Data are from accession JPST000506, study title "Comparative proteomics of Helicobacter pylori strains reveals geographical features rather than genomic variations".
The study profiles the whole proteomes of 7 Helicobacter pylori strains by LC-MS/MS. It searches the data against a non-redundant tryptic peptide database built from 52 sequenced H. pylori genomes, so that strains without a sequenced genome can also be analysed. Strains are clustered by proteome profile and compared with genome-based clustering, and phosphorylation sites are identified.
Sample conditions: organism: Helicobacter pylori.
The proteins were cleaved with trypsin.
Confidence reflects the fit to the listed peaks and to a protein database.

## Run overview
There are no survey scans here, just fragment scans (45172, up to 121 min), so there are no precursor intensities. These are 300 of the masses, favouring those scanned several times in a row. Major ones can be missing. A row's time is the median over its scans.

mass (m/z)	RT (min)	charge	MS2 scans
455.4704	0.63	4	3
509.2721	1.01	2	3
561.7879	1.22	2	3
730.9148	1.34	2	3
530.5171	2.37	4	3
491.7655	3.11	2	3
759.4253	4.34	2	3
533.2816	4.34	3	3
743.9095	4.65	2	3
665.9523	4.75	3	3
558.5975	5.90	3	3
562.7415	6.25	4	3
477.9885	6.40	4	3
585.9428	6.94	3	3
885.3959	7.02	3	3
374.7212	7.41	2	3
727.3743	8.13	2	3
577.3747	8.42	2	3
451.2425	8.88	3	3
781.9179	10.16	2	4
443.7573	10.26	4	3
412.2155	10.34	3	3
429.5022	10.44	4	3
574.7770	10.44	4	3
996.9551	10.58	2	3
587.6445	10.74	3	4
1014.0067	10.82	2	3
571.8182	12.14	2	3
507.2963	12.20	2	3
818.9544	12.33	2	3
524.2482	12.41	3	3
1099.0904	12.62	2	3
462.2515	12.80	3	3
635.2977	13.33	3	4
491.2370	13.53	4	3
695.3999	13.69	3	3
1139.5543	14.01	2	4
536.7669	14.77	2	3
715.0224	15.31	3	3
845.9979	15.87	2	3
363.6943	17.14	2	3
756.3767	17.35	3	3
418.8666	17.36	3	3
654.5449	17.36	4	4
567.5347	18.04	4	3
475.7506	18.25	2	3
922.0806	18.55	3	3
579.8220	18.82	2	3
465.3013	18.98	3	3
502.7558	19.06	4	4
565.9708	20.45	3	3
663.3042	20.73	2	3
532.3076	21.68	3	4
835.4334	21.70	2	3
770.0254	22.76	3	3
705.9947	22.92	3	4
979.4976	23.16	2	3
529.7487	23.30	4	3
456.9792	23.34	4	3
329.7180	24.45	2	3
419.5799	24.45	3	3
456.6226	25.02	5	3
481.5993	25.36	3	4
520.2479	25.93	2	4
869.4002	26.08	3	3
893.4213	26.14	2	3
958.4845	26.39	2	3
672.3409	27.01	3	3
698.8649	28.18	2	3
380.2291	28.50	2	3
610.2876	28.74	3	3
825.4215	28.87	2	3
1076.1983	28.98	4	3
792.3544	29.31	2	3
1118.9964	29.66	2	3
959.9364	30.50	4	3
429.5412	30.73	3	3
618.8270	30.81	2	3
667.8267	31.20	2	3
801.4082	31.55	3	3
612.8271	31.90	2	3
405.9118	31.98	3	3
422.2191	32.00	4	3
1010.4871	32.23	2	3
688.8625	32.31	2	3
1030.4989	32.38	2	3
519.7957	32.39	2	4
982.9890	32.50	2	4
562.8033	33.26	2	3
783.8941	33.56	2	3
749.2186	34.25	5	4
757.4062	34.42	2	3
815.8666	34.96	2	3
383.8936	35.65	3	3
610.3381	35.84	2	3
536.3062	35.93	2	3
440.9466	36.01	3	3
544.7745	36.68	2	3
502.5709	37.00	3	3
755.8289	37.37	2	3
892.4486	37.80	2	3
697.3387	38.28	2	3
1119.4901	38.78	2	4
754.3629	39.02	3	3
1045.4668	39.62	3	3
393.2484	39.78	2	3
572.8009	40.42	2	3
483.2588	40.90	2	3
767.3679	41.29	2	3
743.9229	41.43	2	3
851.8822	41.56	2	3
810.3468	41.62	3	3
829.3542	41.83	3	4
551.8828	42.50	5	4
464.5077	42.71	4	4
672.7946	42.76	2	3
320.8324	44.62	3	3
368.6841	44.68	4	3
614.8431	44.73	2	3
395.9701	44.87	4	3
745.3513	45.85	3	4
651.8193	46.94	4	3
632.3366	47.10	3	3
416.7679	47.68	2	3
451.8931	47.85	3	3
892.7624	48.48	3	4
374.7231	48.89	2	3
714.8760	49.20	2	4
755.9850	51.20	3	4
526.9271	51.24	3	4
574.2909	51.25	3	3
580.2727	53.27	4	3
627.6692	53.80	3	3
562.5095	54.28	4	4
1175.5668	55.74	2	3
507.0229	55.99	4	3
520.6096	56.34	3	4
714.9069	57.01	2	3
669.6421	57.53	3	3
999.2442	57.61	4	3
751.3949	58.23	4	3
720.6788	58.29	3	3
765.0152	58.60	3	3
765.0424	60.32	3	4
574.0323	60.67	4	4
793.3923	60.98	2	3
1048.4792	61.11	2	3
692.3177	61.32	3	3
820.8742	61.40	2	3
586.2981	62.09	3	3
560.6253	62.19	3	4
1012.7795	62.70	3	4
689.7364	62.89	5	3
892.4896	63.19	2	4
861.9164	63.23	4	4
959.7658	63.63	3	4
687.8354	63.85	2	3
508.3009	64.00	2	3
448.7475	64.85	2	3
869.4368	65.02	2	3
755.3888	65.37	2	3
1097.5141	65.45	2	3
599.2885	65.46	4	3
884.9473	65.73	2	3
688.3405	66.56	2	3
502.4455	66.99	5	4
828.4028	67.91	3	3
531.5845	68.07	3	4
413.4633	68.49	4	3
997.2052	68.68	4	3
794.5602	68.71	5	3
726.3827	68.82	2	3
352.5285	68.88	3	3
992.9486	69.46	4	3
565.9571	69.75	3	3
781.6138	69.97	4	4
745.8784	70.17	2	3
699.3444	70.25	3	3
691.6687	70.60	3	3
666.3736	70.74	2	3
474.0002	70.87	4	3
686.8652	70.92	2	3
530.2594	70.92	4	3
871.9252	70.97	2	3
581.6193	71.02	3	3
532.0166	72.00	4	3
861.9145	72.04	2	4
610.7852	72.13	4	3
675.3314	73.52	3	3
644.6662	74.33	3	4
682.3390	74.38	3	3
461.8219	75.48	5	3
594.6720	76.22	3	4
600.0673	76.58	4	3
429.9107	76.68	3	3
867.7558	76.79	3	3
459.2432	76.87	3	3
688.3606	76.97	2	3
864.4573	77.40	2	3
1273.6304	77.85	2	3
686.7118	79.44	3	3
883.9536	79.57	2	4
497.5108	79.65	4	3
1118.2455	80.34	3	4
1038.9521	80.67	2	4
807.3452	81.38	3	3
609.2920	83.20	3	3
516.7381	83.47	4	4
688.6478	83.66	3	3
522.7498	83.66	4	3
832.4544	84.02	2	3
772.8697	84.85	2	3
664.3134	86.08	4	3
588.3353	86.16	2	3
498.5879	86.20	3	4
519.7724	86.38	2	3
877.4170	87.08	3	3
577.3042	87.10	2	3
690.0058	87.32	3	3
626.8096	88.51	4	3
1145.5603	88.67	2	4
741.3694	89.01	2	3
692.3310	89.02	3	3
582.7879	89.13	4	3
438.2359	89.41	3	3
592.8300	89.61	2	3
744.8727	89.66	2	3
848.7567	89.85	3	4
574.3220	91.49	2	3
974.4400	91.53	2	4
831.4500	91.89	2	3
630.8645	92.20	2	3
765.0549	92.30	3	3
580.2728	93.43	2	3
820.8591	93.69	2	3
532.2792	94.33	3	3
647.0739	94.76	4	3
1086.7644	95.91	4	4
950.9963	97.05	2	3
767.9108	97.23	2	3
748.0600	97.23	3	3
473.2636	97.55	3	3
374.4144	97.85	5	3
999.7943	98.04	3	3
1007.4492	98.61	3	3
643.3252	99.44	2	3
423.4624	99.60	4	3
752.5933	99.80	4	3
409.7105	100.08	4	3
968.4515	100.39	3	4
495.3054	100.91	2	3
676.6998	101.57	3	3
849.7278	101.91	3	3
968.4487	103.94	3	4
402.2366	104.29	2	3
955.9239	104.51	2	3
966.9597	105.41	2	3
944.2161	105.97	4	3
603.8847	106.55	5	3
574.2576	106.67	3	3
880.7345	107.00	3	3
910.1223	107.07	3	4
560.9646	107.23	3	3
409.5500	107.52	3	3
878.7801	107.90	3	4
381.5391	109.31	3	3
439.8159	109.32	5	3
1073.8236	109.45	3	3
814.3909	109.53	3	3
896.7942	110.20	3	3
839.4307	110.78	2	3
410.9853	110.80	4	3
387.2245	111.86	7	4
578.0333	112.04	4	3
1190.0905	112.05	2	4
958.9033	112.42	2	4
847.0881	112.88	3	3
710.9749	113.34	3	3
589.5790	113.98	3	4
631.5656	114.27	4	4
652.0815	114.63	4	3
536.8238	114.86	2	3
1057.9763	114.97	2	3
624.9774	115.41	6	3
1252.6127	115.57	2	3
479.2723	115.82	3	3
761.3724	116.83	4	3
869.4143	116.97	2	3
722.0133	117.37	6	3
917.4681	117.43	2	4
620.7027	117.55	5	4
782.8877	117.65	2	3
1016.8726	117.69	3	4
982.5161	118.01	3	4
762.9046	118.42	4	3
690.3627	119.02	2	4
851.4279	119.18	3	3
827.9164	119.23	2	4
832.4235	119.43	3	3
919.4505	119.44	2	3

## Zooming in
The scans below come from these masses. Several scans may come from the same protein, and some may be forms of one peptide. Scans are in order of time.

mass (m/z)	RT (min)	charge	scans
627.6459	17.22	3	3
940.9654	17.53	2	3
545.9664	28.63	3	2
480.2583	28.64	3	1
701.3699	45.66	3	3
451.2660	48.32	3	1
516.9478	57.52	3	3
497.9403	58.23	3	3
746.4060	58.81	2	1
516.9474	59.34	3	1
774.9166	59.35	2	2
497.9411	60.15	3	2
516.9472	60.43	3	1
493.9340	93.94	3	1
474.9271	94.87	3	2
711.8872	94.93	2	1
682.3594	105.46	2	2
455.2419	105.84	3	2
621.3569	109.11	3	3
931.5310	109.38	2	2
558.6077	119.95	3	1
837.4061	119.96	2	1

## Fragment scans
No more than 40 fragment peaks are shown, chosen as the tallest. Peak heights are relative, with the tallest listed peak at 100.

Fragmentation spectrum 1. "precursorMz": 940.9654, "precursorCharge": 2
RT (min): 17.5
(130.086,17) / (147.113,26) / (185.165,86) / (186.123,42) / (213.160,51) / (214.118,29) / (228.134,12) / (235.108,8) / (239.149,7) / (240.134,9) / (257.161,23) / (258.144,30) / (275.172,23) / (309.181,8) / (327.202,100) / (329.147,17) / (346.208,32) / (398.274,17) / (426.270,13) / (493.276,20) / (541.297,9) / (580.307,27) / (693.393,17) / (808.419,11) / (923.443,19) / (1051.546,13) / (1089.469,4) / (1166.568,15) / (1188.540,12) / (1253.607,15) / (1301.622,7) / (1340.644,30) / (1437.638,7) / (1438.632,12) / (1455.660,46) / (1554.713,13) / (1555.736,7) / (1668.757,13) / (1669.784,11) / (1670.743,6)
Best match: VINVDSSDKDDLSFAQK - 0.99
Protein: a variant or close relative of Neuraminyllactose-binding hemagglutinin (hpaA, Q48254)
Peaks accounted for: 327.20 b3, 185.17 a2, 213.16 b2, 1455.66 y13, 186.12 internal-NV-CO, 346.21 y3, 258.14 y2-NH3, 1340.64 y12, 214.12 internal-NV, 580.31 y5, 147.11 y1, 275.17 y2, 257.16 y2-H2O, 493.28 y4, 923.44 y8, 329.15 internal-NVD, 130.09 y1-NH3, 398.27 a4, 693.39 y6, 1253.61 y11, 1166.57 y10, 1051.55 y9, 1668.76 y15, 426.27 b4, 1188.54 b11, 1438.63 y13-NH3, 228.13 internal-IN, 808.42 y7, 541.30 b5, 235.11 internal-SF, 1437.64 y13-H2O, 1301.62 b12

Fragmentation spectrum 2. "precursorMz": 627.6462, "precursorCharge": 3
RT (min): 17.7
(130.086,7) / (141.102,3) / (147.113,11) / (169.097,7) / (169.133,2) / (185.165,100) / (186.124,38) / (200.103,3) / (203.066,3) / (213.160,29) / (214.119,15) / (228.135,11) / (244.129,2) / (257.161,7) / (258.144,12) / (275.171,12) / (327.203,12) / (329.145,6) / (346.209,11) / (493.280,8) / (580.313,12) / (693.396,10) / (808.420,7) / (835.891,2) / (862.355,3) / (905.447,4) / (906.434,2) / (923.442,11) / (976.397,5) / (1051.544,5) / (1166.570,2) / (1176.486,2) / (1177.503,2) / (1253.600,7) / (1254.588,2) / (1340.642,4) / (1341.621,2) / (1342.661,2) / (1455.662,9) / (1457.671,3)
The same neutral mass as scan 1, in a different charge state and at about the same time. Shared peaks include scan 1's y6, y7, y8, y9, y10, y11, y12 and y13.
Best match: VINVDSSDKDDLSFAQK - 0.99
Protein: a variant or close relative of Neuraminyllactose-binding hemagglutinin (hpaA, Q48254)
Peaks accounted for: 185.17 a2, 186.12 internal-NV-CO, 213.16 b2, 214.12 internal-NV, 327.20 b3, 258.14 y2-NH3, 580.31 y5, 275.17 y2, 346.21 y3, 923.44 y8, 147.11 y1, 228.14 internal-IN, 693.40 y6, 1455.66 y13, 493.28 y4, 1253.60 y11, 808.42 y7, 130.09 y1-NH3, 257.16 y2-H2O, 329.15 internal-NVD, 1051.54 y9, 1340.64 y12, 905.45 y8-H2O, 203.07 internal-DS, 200.10 internal-AQ, 1166.57 y10, 244.13 internal-DK

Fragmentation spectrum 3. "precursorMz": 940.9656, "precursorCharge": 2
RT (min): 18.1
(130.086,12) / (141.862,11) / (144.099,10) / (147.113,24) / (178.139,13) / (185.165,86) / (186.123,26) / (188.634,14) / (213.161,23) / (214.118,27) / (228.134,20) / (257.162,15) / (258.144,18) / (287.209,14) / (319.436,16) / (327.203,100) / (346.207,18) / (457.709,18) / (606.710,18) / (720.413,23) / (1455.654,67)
The same neutral mass as scan 2, at another charge and at about the same time. Recurring here: scan 2's b2, b3, y1, y3 and y13.
Best match: VINVDSSDKDDLSFAQK - 0.90
Protein: a variant or close relative of Neuraminyllactose-binding hemagglutinin (hpaA, Q48254)
Peaks accounted for: 327.20 b3, 185.17 a2, 1455.65 y13, 214.12 internal-NV, 186.12 internal-NV-CO, 147.11 y1, 213.16 b2, 228.13 internal-IN, 258.14 y2-NH3, 346.21 y3, 257.16 y2-H2O, 130.09 y1-NH3

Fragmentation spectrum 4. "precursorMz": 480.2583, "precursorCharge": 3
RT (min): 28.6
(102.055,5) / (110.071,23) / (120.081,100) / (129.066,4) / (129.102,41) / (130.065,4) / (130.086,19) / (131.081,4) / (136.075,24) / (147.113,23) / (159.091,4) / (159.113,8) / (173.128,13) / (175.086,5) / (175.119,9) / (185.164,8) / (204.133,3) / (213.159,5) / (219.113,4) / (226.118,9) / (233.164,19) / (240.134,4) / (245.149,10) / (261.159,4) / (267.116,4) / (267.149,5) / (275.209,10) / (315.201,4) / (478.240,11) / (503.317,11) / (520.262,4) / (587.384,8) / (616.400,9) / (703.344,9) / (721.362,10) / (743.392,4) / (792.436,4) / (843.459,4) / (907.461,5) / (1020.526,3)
Best match: IFASIM(ox)QEIDKK - 0.99
Protein: a variant or close relative of Neuraminyllactose-binding hemagglutinin (hpaA, Q48254)
Peaks accounted for: 120.08 imm F, 129.10 y1-H2O, 147.11 y1, 233.16 a2, 130.09 y1-NH3, 503.32 y4, 275.21 y2, 102.06 imm E, 907.46 y7, 843.46 y7-CH4SO, 261.16 b2, 219.11 internal-FA, 743.39 y6-NH3, 1020.53 y8

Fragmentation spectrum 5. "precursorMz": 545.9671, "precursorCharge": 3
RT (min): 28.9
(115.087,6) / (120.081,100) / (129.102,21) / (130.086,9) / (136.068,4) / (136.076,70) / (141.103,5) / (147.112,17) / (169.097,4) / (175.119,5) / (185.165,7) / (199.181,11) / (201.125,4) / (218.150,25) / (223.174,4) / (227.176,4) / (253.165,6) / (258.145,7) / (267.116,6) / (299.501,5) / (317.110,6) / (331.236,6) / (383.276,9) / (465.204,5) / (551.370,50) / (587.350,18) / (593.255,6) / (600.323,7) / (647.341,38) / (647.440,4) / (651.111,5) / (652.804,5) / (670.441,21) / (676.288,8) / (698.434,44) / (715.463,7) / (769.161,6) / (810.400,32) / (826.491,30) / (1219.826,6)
Best match: LLRPAFQYSDNIAK - 0.99
Protein: Neuraminyllactose-binding hemagglutinin (hpaA, Q48254)
Peaks accounted for: 120.08 imm F, 136.08 imm Y, 551.37 b5, 698.43 b6, 647.34 y6, 810.40 y7, 826.49 b7, 218.15 y2, 129.10 y1-H2O, 670.44 a6, 147.11 y1, 199.18 a2, 383.28 b3, 130.09 y1-NH3, 317.11 internal-SDN, 331.24 y3, 141.10 internal-PA-CO, 169.10 internal-PA, 227.18 b2, 201.13 y2-NH3

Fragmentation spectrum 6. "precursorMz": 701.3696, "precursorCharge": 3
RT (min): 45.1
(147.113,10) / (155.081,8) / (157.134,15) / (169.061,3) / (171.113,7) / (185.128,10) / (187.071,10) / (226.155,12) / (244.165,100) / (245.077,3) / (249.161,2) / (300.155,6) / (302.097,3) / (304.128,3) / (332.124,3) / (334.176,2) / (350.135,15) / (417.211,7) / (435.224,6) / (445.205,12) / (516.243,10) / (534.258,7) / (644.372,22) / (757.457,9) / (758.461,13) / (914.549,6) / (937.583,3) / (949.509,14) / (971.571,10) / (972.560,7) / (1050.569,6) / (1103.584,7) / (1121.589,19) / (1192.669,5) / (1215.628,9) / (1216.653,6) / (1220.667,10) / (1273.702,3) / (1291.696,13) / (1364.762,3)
Best match: EGYLAIAM(ox)NGEIVLRPDPK - 0.90
Protein: a variant or close relative of Neuraminyllactose-binding hemagglutinin (hpaA, Q48254)
Peaks accounted for: 244.17 y2, 157.13 internal-LA-CO, 350.14 b3, 949.51 y17-H2O++, 445.21 b4-H2O, 226.16 y2-H2O, 516.24 b5-H2O, 1220.67 y11-NH3, 185.13 internal-LA, 147.11 y1, 187.07 b2, 534.26 b5, 300.16 internal-GEI, 937.58 y8, 169.06 b2-H2O, 332.12 b3-H2O, 334.18 internal-GYL

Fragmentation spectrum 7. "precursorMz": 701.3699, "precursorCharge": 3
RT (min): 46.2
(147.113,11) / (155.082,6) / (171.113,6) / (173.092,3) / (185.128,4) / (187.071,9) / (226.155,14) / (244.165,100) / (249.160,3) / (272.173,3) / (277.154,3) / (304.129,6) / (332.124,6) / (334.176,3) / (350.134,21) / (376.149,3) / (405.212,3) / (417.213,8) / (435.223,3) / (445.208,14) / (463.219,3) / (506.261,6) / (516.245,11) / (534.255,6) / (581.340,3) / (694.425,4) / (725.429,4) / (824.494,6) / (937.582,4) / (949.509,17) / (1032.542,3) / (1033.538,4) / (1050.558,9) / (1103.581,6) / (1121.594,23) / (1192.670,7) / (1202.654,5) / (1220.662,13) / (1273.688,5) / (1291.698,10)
Same precursor as scan 6. The peaks in common include scan 6's b2, b3, b5, y1, y2 and y8.
Best match: EGYLAIAM(ox)NGEIVLRPDPK - 0.99
Protein: a variant or close relative of Neuraminyllactose-binding hemagglutinin (hpaA, Q48254)
Peaks accounted for: 244.17 y2, 350.13 b3, 949.51 y17-H2O++, 226.16 y2-H2O, 445.21 b4-H2O, 1220.66 y11-NH3, 147.11 y1, 516.25 b5-H2O, 187.07 b2, 824.49 y7, 506.26 a5, 332.12 b3-H2O, 534.26 b5, 937.58 y8, 185.13 internal-LA, 725.43 y6, 334.18 internal-GYL, 249.16 internal-YL-CO, 463.22 b4, 435.22 a4, 405.21 internal-GYLA, 277.15 internal-YL

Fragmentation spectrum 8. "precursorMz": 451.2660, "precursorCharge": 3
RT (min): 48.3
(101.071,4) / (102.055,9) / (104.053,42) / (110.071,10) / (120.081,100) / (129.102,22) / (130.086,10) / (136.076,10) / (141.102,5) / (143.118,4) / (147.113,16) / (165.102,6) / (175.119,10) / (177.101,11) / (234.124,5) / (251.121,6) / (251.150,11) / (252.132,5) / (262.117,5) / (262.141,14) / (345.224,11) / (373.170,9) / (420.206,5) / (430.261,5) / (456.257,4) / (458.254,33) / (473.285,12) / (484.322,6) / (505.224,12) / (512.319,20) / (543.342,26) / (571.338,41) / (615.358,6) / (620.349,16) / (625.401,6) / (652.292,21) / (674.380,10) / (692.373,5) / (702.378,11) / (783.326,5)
Best match: IHPATLVFQAVR - 0.90
Protein: Ribosomal RNA small subunit methyltransferase H (rsmH, A0AAE7P806)
Peaks accounted for: 120.08 imm F, 620.35 y5, 473.29 y4, 251.15 b2, 345.22 y3, 175.12 y1, 110.07 imm H, 615.36 b6-H2O, 101.07 imm Q, 456.26 y4-NH3
Probable co-eluting peptide: RIMGLMFNEDK, charge 3, m/z 451.89; its peaks: 147.11 y1, 262.14 y2, 458.25 b4, 505.22 y4, 571.34 b5, 652.29 y5, 702.38 b6

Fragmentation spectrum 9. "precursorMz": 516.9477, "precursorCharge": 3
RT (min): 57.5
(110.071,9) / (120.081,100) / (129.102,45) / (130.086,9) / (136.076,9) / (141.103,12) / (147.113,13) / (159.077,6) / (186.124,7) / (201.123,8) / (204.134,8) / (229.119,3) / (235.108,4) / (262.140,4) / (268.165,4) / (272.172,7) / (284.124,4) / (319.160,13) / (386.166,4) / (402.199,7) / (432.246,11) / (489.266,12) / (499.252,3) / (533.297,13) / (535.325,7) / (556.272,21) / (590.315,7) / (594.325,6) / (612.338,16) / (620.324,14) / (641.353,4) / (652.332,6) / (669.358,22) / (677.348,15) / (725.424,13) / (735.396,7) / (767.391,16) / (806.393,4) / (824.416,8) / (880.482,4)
Best match: (cam)-KSEPGLLFSTGLDK - 0.65; else K(cam)SEPGLLFSTGLDK - 0.05
The doubt is over which residue is modified.
Protein: Neuraminyllactose-binding hemagglutinin (hpaA, Q48254), if the peptide is right
Peaks accounted for (best match): 120.08 imm F, 129.10 y1-H2O, 669.36 b6, 556.27 b5, 767.39 y7, 620.32 y6, 533.30 y5, 147.11 y1, 432.25 y4, 130.09 y1-NH3, 201.12 internal-LD-CO, 402.20 b3, 186.12 b1, 159.08 internal-TG, 652.33 b6-NH3, 268.17 internal-PGL, 235.11 internal-FS, 262.14 y2, 284.12 internal-EPG, 880.48 y8, 229.12 internal-LD, 499.25 b4

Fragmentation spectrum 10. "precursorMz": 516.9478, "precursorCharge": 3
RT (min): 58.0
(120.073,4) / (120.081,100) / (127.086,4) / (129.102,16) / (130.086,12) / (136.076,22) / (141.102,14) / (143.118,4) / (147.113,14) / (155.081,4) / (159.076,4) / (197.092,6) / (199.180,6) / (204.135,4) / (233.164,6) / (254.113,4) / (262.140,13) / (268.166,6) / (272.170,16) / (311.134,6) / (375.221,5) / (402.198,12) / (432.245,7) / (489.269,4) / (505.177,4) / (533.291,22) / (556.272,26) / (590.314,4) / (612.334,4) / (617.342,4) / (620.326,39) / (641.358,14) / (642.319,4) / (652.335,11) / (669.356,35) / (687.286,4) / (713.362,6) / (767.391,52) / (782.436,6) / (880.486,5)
Best match: (cam)-KSEPGLLFSTGLDK - 0.45; else KSE(cam)PGLLFSTGLDK - 0.20
The doubt is over which residue is modified.
Protein: Neuraminyllactose-binding hemagglutinin (hpaA, Q48254), if the peptide is right
Peaks accounted for (best match): 120.08 imm F, 767.39 y7, 620.33 y6, 669.36 b6, 556.27 b5, 533.29 y5, 129.10 y1-H2O, 641.36 a6, 147.11 y1, 262.14 y2, 130.09 y1-NH3, 402.20 b3, 652.34 b6-NH3, 432.25 y4, 782.44 b7, 268.17 internal-PGL, 375.22 y3, 127.09 internal-PG-CO, 155.08 internal-PG, 159.08 internal-TG

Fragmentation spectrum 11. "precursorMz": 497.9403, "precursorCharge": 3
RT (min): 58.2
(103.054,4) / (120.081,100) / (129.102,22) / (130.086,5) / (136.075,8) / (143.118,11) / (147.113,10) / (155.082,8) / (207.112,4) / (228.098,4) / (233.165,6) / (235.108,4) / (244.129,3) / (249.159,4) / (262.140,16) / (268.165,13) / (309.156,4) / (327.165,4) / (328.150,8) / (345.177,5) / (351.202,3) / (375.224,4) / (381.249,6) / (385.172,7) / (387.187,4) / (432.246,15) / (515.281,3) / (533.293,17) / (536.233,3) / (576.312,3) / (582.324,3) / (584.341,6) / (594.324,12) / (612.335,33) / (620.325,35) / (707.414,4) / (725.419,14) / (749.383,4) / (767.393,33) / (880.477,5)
Best match: KSEPGLLFSTGLDK - 0.99
Protein: Neuraminyllactose-binding hemagglutinin (hpaA, Q48254)
Peaks accounted for: 120.08 imm F, 620.33 y6, 767.39 y7, 612.34 b6, 129.10 y1-H2O, 533.29 y5, 262.14 y2, 432.25 y4, 725.42 b7, 268.17 internal-PGL, 594.32 b6-H2O, 147.11 y1, 155.08 internal-PG, 328.15 b3-NH3, 584.34 a6, 381.25 internal-PGLL, 880.48 y8, 345.18 b3, 130.09 y1-NH3, 327.17 b3-H2O, 749.38 y7-H2O, 375.22 y3, 235.11 internal-FS, 707.41 b7-H2O, 387.19 internal-TGLD, 207.11 internal-FS-CO, 244.13 y2-H2O, 515.28 y5-H2O

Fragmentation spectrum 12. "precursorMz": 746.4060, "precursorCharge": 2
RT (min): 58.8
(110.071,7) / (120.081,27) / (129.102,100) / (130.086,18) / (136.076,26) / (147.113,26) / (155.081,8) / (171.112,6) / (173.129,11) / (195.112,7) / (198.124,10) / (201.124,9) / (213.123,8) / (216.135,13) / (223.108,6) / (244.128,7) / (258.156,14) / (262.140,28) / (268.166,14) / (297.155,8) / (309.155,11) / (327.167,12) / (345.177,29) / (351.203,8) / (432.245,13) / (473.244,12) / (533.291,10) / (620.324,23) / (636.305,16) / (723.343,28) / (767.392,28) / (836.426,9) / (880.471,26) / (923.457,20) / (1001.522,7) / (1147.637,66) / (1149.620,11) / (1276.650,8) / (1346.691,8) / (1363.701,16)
Same neutral mass as scan 11, at another charge. Shared peaks include that scan's b3, y1, y2, y4, y5, y6, y7 and y8.
Best match: KSEPGLLFSTGLDK - 0.99
Protein: Neuraminyllactose-binding hemagglutinin (hpaA, Q48254)
Peaks accounted for: 129.10 y1-H2O, 1147.64 y11, 345.18 b3, 262.14 y2, 767.39 y7, 120.08 imm F, 880.47 y8, 147.11 y1, 620.32 y6, 130.09 y1-NH3, 1363.70 y13, 268.17 internal-PGL, 216.14 b2, 432.25 y4, 327.17 b3-H2O, 533.29 y5, 198.12 b2-H2O, 1346.69 y13-NH3, 155.08 internal-PG, 244.13 y2-H2O, 171.11 internal-GL

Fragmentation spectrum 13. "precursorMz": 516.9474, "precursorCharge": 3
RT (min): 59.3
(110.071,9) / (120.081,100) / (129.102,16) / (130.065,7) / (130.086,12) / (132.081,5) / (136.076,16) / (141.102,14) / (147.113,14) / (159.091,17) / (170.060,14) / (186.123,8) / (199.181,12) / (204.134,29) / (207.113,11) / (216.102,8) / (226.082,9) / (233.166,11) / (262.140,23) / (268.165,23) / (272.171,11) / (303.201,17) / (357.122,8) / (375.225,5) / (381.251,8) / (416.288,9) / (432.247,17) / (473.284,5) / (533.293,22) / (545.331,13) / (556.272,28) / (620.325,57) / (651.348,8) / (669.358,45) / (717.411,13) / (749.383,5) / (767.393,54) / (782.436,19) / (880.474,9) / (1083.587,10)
Relative to scan 11, this peptide measures about 57.02 Da heavier. Shared peaks include scan 11's y1, y2, y3, y4, y5, y6, y7 and y8. Moved by the same mass: scan 11's b6 to 669.36, b7 to 782.44.
Best match: (cam)-KSEPGLLFSTGLDK - 0.75; else K(cam)SEPGLLFSTGLDK - 0.10
The doubt is over which residue is modified.
Protein: Neuraminyllactose-binding hemagglutinin (hpaA, Q48254)
Peaks accounted for (best match): 120.08 imm F, 620.33 y6, 767.39 y7, 669.36 b6, 556.27 b5, 268.17 internal-PGL, 262.14 y2, 533.29 y5, 782.44 b7, 432.25 y4, 129.10 y1-H2O, 147.11 y1, 130.09 y1-NH3, 880.47 y8, 186.12 b1, 651.35 b6-H2O, 381.25 internal-PGLL, 375.23 y3, 749.38 y7-H2O

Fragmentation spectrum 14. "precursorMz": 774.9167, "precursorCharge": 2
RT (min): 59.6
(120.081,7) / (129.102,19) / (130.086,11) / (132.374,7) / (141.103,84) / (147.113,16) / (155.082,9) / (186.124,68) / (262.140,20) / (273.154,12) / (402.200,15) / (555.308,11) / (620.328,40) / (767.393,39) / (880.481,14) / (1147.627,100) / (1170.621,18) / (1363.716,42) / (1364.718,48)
Compared with scan 11, the neutral mass is about 57.02 Da heavier. Recurring here: that scan's y1, y2, y6, y7 and y8. Shifted by that mass: scan 11's b3 to 402.20.
Best match: (cam)-KSEPGLLFSTGLDK - 0.75; else K(cam)SEPGLLFSTGLDK - 0.10
The doubt is over which residue is modified.
Protein: Neuraminyllactose-binding hemagglutinin (hpaA, Q48254)
Peaks accounted for (best match): 1147.63 y11, 186.12 b1, 1364.72 y13 M+1, 1363.72 y13, 620.33 y6, 767.39 y7, 262.14 y2, 129.10 y1-H2O, 147.11 y1, 402.20 b3, 880.48 y8, 273.15 b2, 130.09 y1-NH3, 155.08 internal-PG, 120.08 imm F

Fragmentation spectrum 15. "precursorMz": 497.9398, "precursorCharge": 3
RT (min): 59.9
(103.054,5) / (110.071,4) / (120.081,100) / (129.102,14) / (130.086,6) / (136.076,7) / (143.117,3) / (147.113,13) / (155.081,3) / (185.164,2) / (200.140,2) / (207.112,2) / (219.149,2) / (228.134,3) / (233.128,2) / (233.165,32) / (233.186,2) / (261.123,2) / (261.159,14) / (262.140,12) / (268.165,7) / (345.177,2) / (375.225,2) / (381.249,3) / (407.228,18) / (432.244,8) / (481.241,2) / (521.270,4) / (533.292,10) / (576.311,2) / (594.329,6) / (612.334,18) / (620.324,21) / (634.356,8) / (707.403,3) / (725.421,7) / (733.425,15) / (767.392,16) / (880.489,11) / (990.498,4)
The same neutral mass as scan 12, in a different charge state. Shared peaks include that scan's b3, y1, y2, y4, y5, y6 and y7.
Best match: KSEPGLLFSTGLDK - 0.99
Protein: Neuraminyllactose-binding hemagglutinin (hpaA, Q48254)
Peaks accounted for: 120.08 imm F, 233.17 internal-LF-CO, 620.32 y6, 612.33 b6, 767.39 y7, 129.10 y1-H2O, 261.16 internal-LF, 147.11 y1, 262.14 y2, 533.29 y5, 432.24 y4, 268.17 internal-PGL, 725.42 b7, 130.09 y1-NH3, 594.33 b6-H2O, 155.08 internal-PG, 381.25 internal-PGLL, 707.40 b7-H2O, 345.18 b3, 481.24 b5-H2O, 375.23 y3

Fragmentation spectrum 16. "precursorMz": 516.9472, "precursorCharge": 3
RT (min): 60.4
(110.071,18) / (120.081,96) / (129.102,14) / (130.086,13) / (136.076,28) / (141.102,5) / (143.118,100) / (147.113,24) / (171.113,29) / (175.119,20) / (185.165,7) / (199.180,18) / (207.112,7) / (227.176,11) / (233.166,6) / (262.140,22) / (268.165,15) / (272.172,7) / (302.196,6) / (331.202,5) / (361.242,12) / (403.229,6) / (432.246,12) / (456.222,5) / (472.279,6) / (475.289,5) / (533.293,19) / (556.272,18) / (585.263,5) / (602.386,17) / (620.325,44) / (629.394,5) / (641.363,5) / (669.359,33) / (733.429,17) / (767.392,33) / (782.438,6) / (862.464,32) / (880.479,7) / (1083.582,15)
Best match: (cam)-KSEPGLLFSTGLDK - 0.40; else KSE(cam)PGLLFSTGLDK - 0.25; else K(cam)SEPGLLFSTGLDK - 0.05
The doubt is over which residue is modified.
Protein: Neuraminyllactose-binding hemagglutinin (hpaA, Q48254), if the peptide is right
Peaks accounted for (best match): 143.12 internal-GL-CO, 120.08 imm F, 620.33 y6, 669.36 b6, 767.39 y7, 862.46 y8-H2O, 171.11 internal-GL, 147.11 y1, 262.14 y2, 533.29 y5, 556.27 b5, 199.18 internal-LL-CO, 268.17 internal-PGL, 129.10 y1-H2O, 130.09 y1-NH3, 432.25 y4, 227.18 internal-LL, 880.48 y8, 782.44 b7, 641.36 a6

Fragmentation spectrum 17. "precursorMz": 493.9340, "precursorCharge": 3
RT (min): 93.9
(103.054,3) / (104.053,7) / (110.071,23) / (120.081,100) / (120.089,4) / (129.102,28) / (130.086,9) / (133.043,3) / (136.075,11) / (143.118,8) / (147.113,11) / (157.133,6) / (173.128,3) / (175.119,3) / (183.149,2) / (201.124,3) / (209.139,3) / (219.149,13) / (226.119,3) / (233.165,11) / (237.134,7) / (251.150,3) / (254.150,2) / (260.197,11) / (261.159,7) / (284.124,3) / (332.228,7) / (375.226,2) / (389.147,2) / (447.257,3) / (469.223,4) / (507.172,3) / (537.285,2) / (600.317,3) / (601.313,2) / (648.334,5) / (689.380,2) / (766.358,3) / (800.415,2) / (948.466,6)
Best match: IFASIMQEIDK(cam)K - 0.75
Protein: a variant or close relative of Neuraminyllactose-binding hemagglutinin (hpaA, Q48254), if the peptide is right
Peaks accounted for: 120.08 imm F, 129.10 y1-H2O, 147.11 y1, 233.17 a2, 130.09 y1-NH3, 104.05 imm M, 261.16 b2, 332.23 y2, 948.47 y7, 447.26 y3, 201.12 internal-SI, 173.13 internal-SI-CO, 601.31 y10-H2O++, 389.15 internal-MQE, 800.42 y6-NH3, 689.38 y5

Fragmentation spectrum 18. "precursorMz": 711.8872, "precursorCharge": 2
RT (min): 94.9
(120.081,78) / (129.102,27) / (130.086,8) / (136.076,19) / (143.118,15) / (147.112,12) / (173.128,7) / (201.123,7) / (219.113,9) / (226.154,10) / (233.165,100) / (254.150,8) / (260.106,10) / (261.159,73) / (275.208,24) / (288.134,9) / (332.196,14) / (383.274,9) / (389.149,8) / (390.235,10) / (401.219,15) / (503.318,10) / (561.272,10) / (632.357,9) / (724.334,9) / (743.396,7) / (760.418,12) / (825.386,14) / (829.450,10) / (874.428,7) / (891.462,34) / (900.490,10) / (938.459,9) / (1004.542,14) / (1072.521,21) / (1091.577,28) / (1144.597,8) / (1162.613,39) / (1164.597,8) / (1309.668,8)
Relative to scan 4, the neutral mass is about 15.99 Da lighter. Recurring here: that scan's b2, y1, y2 and y4. Moved by the same mass: scan 4's y7 to 891.46, y8 to 1004.54.
Best match: IFASIMQEIDKK - 0.99
Protein: a variant or close relative of Neuraminyllactose-binding hemagglutinin (hpaA, Q48254)
Peaks accounted for: 233.17 a2, 120.08 imm F, 261.16 b2, 1162.61 y10, 891.46 y7, 1091.58 y9, 129.10 y1-H2O, 275.21 y2, 401.22 b4-H2O, 1004.54 y8, 332.20 b3, 147.11 y1, 760.42 y6, 390.24 y3, 260.11 internal-MQ, 503.32 y4, 219.11 internal-FA, 632.36 y5, 1144.60 y10-H2O, 130.09 y1-NH3, 389.15 internal-MQE, 173.13 internal-SI-CO, 743.40 y6-NH3, 874.43 y7-NH3, 201.12 internal-SI
Probable co-eluting peptide: RLIPGYEAPSILTYSANNR, charge 3, m/z 712.38; its peaks: 383.27 b3, 561.27 y5, 724.33 y6, 825.39 y7, 829.45 b7, 900.49 b8

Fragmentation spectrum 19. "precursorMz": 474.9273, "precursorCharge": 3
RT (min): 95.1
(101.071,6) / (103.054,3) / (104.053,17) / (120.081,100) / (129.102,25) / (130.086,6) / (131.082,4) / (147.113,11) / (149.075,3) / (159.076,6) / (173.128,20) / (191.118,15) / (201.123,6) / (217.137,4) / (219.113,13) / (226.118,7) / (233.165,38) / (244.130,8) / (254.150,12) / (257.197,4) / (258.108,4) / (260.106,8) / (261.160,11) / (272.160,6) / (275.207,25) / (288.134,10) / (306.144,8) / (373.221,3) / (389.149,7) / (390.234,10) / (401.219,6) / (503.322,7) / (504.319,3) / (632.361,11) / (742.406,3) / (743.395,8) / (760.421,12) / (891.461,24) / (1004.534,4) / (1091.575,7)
The same neutral mass as scan 18, at another charge and at about the same time. The peaks in common include that scan's y1, y2, y3, y4, y5, y6, y7 and y9.
Best match: IFASIMQEIDKK - 0.99
Protein: a variant or close relative of Neuraminyllactose-binding hemagglutinin (hpaA, Q48254)
Peaks accounted for: 120.08 imm F, 233.17 a2, 275.21 y2, 129.10 y1-H2O, 891.46 y7, 173.13 internal-SI-CO, 104.05 imm M, 191.12 internal-FA-CO, 219.11 internal-FA, 254.15 internal-ASI-H2O, 760.42 y6, 261.16 b2, 147.11 y1, 632.36 y5, 288.13 internal-FAS-H2O, 390.23 y3, 306.14 internal-FAS, 260.11 internal-MQ, 743.40 y6-NH3, 244.13 internal-DK, 389.15 internal-MQE, 503.32 y4, 1091.58 y9, 130.09 y1-NH3, 272.16 internal-ASI, 201.12 internal-SI, 159.08 internal-AS, 401.22 b4-H2O, 101.07 imm Q, 258.11 internal-QE, 257.20 y2-H2O, 131.08 internal-AS-CO, 742.41 y6-H2O

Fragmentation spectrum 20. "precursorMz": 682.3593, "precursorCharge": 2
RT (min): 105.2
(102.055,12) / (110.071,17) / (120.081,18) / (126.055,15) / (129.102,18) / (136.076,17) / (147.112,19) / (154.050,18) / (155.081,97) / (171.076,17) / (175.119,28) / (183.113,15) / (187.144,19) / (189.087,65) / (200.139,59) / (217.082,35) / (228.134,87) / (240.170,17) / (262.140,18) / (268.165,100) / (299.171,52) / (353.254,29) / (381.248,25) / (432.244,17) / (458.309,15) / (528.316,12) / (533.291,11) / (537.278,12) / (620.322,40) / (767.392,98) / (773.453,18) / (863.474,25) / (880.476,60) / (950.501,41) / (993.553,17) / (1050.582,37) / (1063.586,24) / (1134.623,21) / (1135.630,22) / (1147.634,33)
Against scan 12, the neutral mass is about 128.09 Da lighter. The peaks in common include that scan's y1, y2, y4, y5, y6, y7, y8 and y11. Moved by the same mass: scan 12's b3 to 217.08 (b2 here).
Best match: SEPGLLFSTGLDK - 0.99
Protein: Neuraminyllactose-binding hemagglutinin (hpaA, Q48254)
Peaks accounted for: 268.17 internal-PGL, 767.39 y7, 189.09 a2, 880.48 y8, 620.32 y6, 1050.58 y10, 217.08 b2, 1147.63 y11, 381.25 internal-PGLL, 147.11 y1, 262.14 y2, 129.10 y1-H2O, 120.08 imm F, 432.24 y4, 993.55 y9, 528.32 internal-PGLLF, 102.06 imm E, 533.29 y5
Probable co-eluting peptide: NLALSGGLVFSQR, charge 2, m/z 681.38; its peaks: 175.12 y1, 228.13 b2, 299.17 b3, 537.28 y4, 863.47 y8, 950.50 y9, 1063.59 y10, 1134.62 y11

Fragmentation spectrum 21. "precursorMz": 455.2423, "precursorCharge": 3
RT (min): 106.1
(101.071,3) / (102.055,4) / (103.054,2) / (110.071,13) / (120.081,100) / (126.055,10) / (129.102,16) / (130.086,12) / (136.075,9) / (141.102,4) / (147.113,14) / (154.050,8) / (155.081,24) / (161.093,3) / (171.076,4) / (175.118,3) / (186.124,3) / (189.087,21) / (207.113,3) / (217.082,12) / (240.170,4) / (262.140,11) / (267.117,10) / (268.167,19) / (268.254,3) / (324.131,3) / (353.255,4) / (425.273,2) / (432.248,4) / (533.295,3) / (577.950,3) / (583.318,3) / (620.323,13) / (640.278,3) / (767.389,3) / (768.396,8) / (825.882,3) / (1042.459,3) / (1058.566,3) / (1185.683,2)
The same neutral mass as scan 20, at another charge. The peaks in common include that scan's b2, y1, y2, y4, y5, y6 and y7.
Best match: SEPGLLFSTGLDK - 0.99
Protein: Neuraminyllactose-binding hemagglutinin (hpaA, Q48254)
Peaks accounted for: 120.08 imm F, 155.08 internal-PG, 189.09 a2, 268.17 internal-PGL, 129.10 y1-H2O, 147.11 y1, 620.32 y6, 217.08 b2, 130.09 y1-NH3, 262.14 y2, 432.25 y4, 102.06 imm E, 533.30 y5, 767.39 y7

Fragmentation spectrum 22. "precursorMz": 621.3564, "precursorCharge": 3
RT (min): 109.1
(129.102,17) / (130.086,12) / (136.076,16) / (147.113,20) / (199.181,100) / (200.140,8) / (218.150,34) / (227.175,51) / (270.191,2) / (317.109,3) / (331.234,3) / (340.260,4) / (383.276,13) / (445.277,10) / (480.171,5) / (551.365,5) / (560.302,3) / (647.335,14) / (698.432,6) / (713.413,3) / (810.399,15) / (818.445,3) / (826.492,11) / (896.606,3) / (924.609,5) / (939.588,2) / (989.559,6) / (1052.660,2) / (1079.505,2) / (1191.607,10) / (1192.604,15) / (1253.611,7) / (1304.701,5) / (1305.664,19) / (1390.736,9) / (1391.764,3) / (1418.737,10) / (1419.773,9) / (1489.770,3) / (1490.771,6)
Relative to scan 5, the neutral mass is about 226.17 Da heavier. Shared peaks include that scan's b2, y1, y2, y3, y6 and y7. Moved by the same mass: scan 5's b6 to 924.61 (b8 here), b7 to 1052.66 (b9 here).
Best match: ILLLRPAFQYSDNIAK - 0.99
Protein: Neuraminyllactose-binding hemagglutinin (hpaA, Q48254)
Peaks accounted for: 199.18 a2, 227.18 b2, 218.15 y2, 147.11 y1, 129.10 y1-H2O, 136.08 imm Y, 810.40 y7, 647.34 y6, 383.28 internal-LLR, 130.09 y1-NH3, 445.28 y4, 200.14 y2-H2O, 1253.61 y11, 924.61 b8, 480.17 internal-YSDN, 340.26 b3, 331.23 y3, 560.30 y5, 896.61 a8, 818.45 y14++, 317.11 internal-SDN, 1052.66 b9, 270.19 internal-LR

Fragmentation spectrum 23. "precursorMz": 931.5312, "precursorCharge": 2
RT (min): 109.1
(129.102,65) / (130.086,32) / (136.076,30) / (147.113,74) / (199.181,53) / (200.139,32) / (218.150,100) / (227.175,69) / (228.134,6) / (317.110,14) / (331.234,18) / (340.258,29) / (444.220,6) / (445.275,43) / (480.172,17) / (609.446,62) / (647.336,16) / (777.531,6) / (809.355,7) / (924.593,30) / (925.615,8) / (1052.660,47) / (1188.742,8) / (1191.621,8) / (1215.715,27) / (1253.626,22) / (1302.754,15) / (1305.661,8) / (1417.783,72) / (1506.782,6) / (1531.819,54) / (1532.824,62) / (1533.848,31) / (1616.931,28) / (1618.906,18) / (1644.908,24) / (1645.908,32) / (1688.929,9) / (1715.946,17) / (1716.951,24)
The same neutral mass as scan 22, in a different charge state and at about the same time. The peaks in common include scan 22's b8, b9, y1, y2, y3, y4, y6 and y11.
Best match: ILLLRPAFQYSDNIAK - 0.99
Protein: Neuraminyllactose-binding hemagglutinin (hpaA, Q48254)
Peaks accounted for: 218.15 y2, 147.11 y1, 1417.78 b12, 227.18 b2, 129.10 y1-H2O, 1532.82 b13 M+1, 609.45 b5, 1531.82 b13, 199.18 a2, 1052.66 b9, 445.28 y4, 1645.91 b14 M+1, 200.14 y2-H2O, 130.09 y1-NH3, 136.08 imm Y, 924.59 b8, 340.26 b3, 1215.72 b10, 1644.91 b14, 1716.95 b15 M+1, 1253.63 y11, 331.23 y3, 1715.95 b15, 480.17 internal-YSDN, 647.34 y6, 1302.75 b11, 317.11 internal-SDN, 228.13 internal-NI, 777.53 b7

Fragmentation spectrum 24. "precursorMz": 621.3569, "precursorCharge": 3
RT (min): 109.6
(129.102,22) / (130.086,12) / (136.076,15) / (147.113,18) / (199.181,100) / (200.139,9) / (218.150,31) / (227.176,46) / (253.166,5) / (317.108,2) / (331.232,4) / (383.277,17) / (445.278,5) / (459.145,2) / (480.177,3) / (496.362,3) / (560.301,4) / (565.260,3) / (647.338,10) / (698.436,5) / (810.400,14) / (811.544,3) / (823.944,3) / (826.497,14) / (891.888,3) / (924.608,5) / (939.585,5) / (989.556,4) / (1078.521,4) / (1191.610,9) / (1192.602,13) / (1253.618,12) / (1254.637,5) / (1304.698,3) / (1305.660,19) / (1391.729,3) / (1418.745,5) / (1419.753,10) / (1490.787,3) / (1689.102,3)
Same neutral mass as scan 23, in a different charge state. Shared peaks include that scan's b2, b8, y1, y2, y3, y4, y6 and y11.
Best match: ILLLRPAFQYSDNIAK - 0.99
Protein: Neuraminyllactose-binding hemagglutinin (hpaA, Q48254)
Peaks accounted for: 199.18 a2, 227.18 b2, 218.15 y2, 129.10 y1-H2O, 147.11 y1, 383.28 internal-LLR, 136.08 imm Y, 810.40 y7, 1253.62 y11, 130.09 y1-NH3, 647.34 y6, 200.14 y2-H2O, 445.28 y4, 924.61 b8, 331.23 y3, 560.30 y5, 480.18 internal-YSDN, 496.36 internal-LLLR, 317.11 internal-SDN

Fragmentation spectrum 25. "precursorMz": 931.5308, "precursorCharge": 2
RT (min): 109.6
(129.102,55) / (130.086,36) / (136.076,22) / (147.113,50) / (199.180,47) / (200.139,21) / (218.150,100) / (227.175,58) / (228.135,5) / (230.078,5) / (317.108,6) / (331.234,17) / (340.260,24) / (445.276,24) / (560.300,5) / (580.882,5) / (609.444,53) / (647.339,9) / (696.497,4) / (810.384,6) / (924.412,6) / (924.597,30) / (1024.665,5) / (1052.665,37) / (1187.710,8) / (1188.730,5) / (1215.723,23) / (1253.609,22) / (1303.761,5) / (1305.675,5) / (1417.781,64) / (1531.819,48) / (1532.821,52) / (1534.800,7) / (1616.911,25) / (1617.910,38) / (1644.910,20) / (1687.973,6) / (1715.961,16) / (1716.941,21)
The same neutral mass as scan 22, in a different charge state. Shared peaks include that scan's b9, y1, y2, y3, y4, y5, y6 and y11.
Best match: ILLLRPAFQYSDNIAK - 0.99
Protein: Neuraminyllactose-binding hemagglutinin (hpaA, Q48254)
Peaks accounted for: 218.15 y2, 1417.78 b12, 227.18 b2, 129.10 y1-H2O, 609.44 b5, 1532.82 b13 M+1, 147.11 y1, 1531.82 b13, 199.18 a2, 1617.91 a14 M+1, 1052.67 b9, 130.09 y1-NH3, 924.60 b8, 1616.91 a14, 445.28 y4, 340.26 b3, 1215.72 b10, 1253.61 y11, 136.08 imm Y, 200.14 y2-H2O, 1644.91 b14, 331.23 y3, 1715.96 b15, 647.34 y6, 317.11 internal-SDN, 1024.67 a9, 560.30 y5, 228.14 internal-NI, 230.08 internal-DN

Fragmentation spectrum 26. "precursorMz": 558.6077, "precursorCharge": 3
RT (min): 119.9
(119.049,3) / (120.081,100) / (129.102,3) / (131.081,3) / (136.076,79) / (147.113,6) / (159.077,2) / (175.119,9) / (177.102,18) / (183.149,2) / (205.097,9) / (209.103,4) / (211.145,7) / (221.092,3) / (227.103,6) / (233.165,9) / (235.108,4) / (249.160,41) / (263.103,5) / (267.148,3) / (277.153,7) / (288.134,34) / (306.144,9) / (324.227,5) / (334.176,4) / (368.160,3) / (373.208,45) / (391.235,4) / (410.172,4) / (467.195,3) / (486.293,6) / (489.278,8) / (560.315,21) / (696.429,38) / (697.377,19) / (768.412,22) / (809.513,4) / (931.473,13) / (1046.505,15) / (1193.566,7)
Best match: LYGFFDYAHANSIR - 0.99
Protein: Outer membrane protein (EGM89_02955, A0AB74KRL0)
Peaks accounted for: 120.08 imm F, 136.08 imm Y, 249.16 a2, 768.41 y7, 560.32 y5, 697.38 y6, 177.10 internal-GF-CO, 1046.51 y9, 931.47 y8, 175.12 y1, 205.10 internal-GF, 489.28 y4, 1193.57 y10, 277.15 b2, 263.10 internal-FD, 334.18 b3, 410.17 internal-FFD, 209.10 internal-AH, 235.11 internal-YA, 221.09 internal-YG, 467.20 internal-GFFD, 368.16 internal-YGF

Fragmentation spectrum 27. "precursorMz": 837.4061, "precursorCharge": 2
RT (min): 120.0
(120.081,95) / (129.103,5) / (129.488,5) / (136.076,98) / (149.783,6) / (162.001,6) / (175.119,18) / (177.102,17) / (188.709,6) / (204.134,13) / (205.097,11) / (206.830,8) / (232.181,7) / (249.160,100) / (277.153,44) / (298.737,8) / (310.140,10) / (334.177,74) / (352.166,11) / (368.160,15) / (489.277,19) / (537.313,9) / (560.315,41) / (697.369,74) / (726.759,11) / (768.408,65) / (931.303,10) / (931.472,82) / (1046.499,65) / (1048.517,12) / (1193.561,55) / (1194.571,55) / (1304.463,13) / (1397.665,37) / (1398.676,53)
Same neutral mass as scan 26, in a different charge state and at about the same time. Shared peaks include that scan's y1, y4, y5, y6, y7, y8, y9 and y10.
Best match: LYGFFDYAHANSIR - 0.99
Protein: Outer membrane protein (EGM89_02955, A0AB74KRL0)
Peaks accounted for: 249.16 a2, 136.08 imm Y, 120.08 imm F, 931.47 y8, 697.37 y6, 334.18 b3, 768.41 y7, 1046.50 y9, 1193.56 y10, 1194.57 y10 M+1, 1398.68 y12 M+1, 277.15 b2, 560.32 y5, 1397.67 y12, 489.28 y4, 175.12 y1, 177.10 internal-GF-CO, 368.16 internal-YGF, 205.10 internal-GF, 352.17 internal-GFF

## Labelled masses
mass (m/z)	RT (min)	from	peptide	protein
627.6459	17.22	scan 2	VINVDSSDKDDLSFAQK	a variant or close relative of hpaA
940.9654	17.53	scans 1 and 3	VINVDSSDKDDLSFAQK	a variant or close relative of hpaA
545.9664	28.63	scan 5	LLRPAFQYSDNIAK	hpaA
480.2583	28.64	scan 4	IFASIM(ox)QEIDKK	a variant or close relative of hpaA
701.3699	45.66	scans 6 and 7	EGYLAIAM(ox)NGEIVLRPDPK	a variant or close relative of hpaA
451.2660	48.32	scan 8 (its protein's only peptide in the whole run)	IHPATLVFQAVR	rsmH (rests on one peptide)
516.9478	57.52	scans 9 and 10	(cam)-KSEPGLLFSTGLDK (uncertain)	hpaA, if the peptide is right
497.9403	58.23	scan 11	KSEPGLLFSTGLDK	hpaA
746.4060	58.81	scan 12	KSEPGLLFSTGLDK	hpaA
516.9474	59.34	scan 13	(cam)-KSEPGLLFSTGLDK (site uncertain)	hpaA
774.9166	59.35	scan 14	(cam)-KSEPGLLFSTGLDK (site uncertain)	hpaA
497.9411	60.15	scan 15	KSEPGLLFSTGLDK	hpaA
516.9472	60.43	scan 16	(cam)-KSEPGLLFSTGLDK (only a guess)	hpaA, if the peptide is right
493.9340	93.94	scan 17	IFASIMQEIDK(cam)K (uncertain)	a variant or close relative of hpaA, if the peptide is right
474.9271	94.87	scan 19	IFASIMQEIDKK	a variant or close relative of hpaA
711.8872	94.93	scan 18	IFASIMQEIDKK	a variant or close relative of hpaA
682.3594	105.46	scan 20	SEPGLLFSTGLDK	hpaA
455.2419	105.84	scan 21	SEPGLLFSTGLDK	hpaA
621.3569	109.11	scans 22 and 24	ILLLRPAFQYSDNIAK	hpaA
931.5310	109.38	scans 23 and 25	ILLLRPAFQYSDNIAK	hpaA
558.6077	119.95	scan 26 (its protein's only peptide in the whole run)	LYGFFDYAHANSIR	Outer membrane protein (A0AB74KRL0) (rests on one peptide)
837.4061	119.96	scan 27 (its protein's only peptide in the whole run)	LYGFFDYAHANSIR	Outer membrane protein (A0AB74KRL0) (rests on one peptide)

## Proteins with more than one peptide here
- Scans 1, 2, 3, 4, 5, 6, 7, 11, 12, 13, 14, 15, 18, 19, 20, 21, 22, 23, 24 and 25: 7 peptides of Neuraminyllactose-binding hemagglutinin (hpaA, Q48254) or of its close relatives. Scans 9, 10, 16 and 17 may belong here too.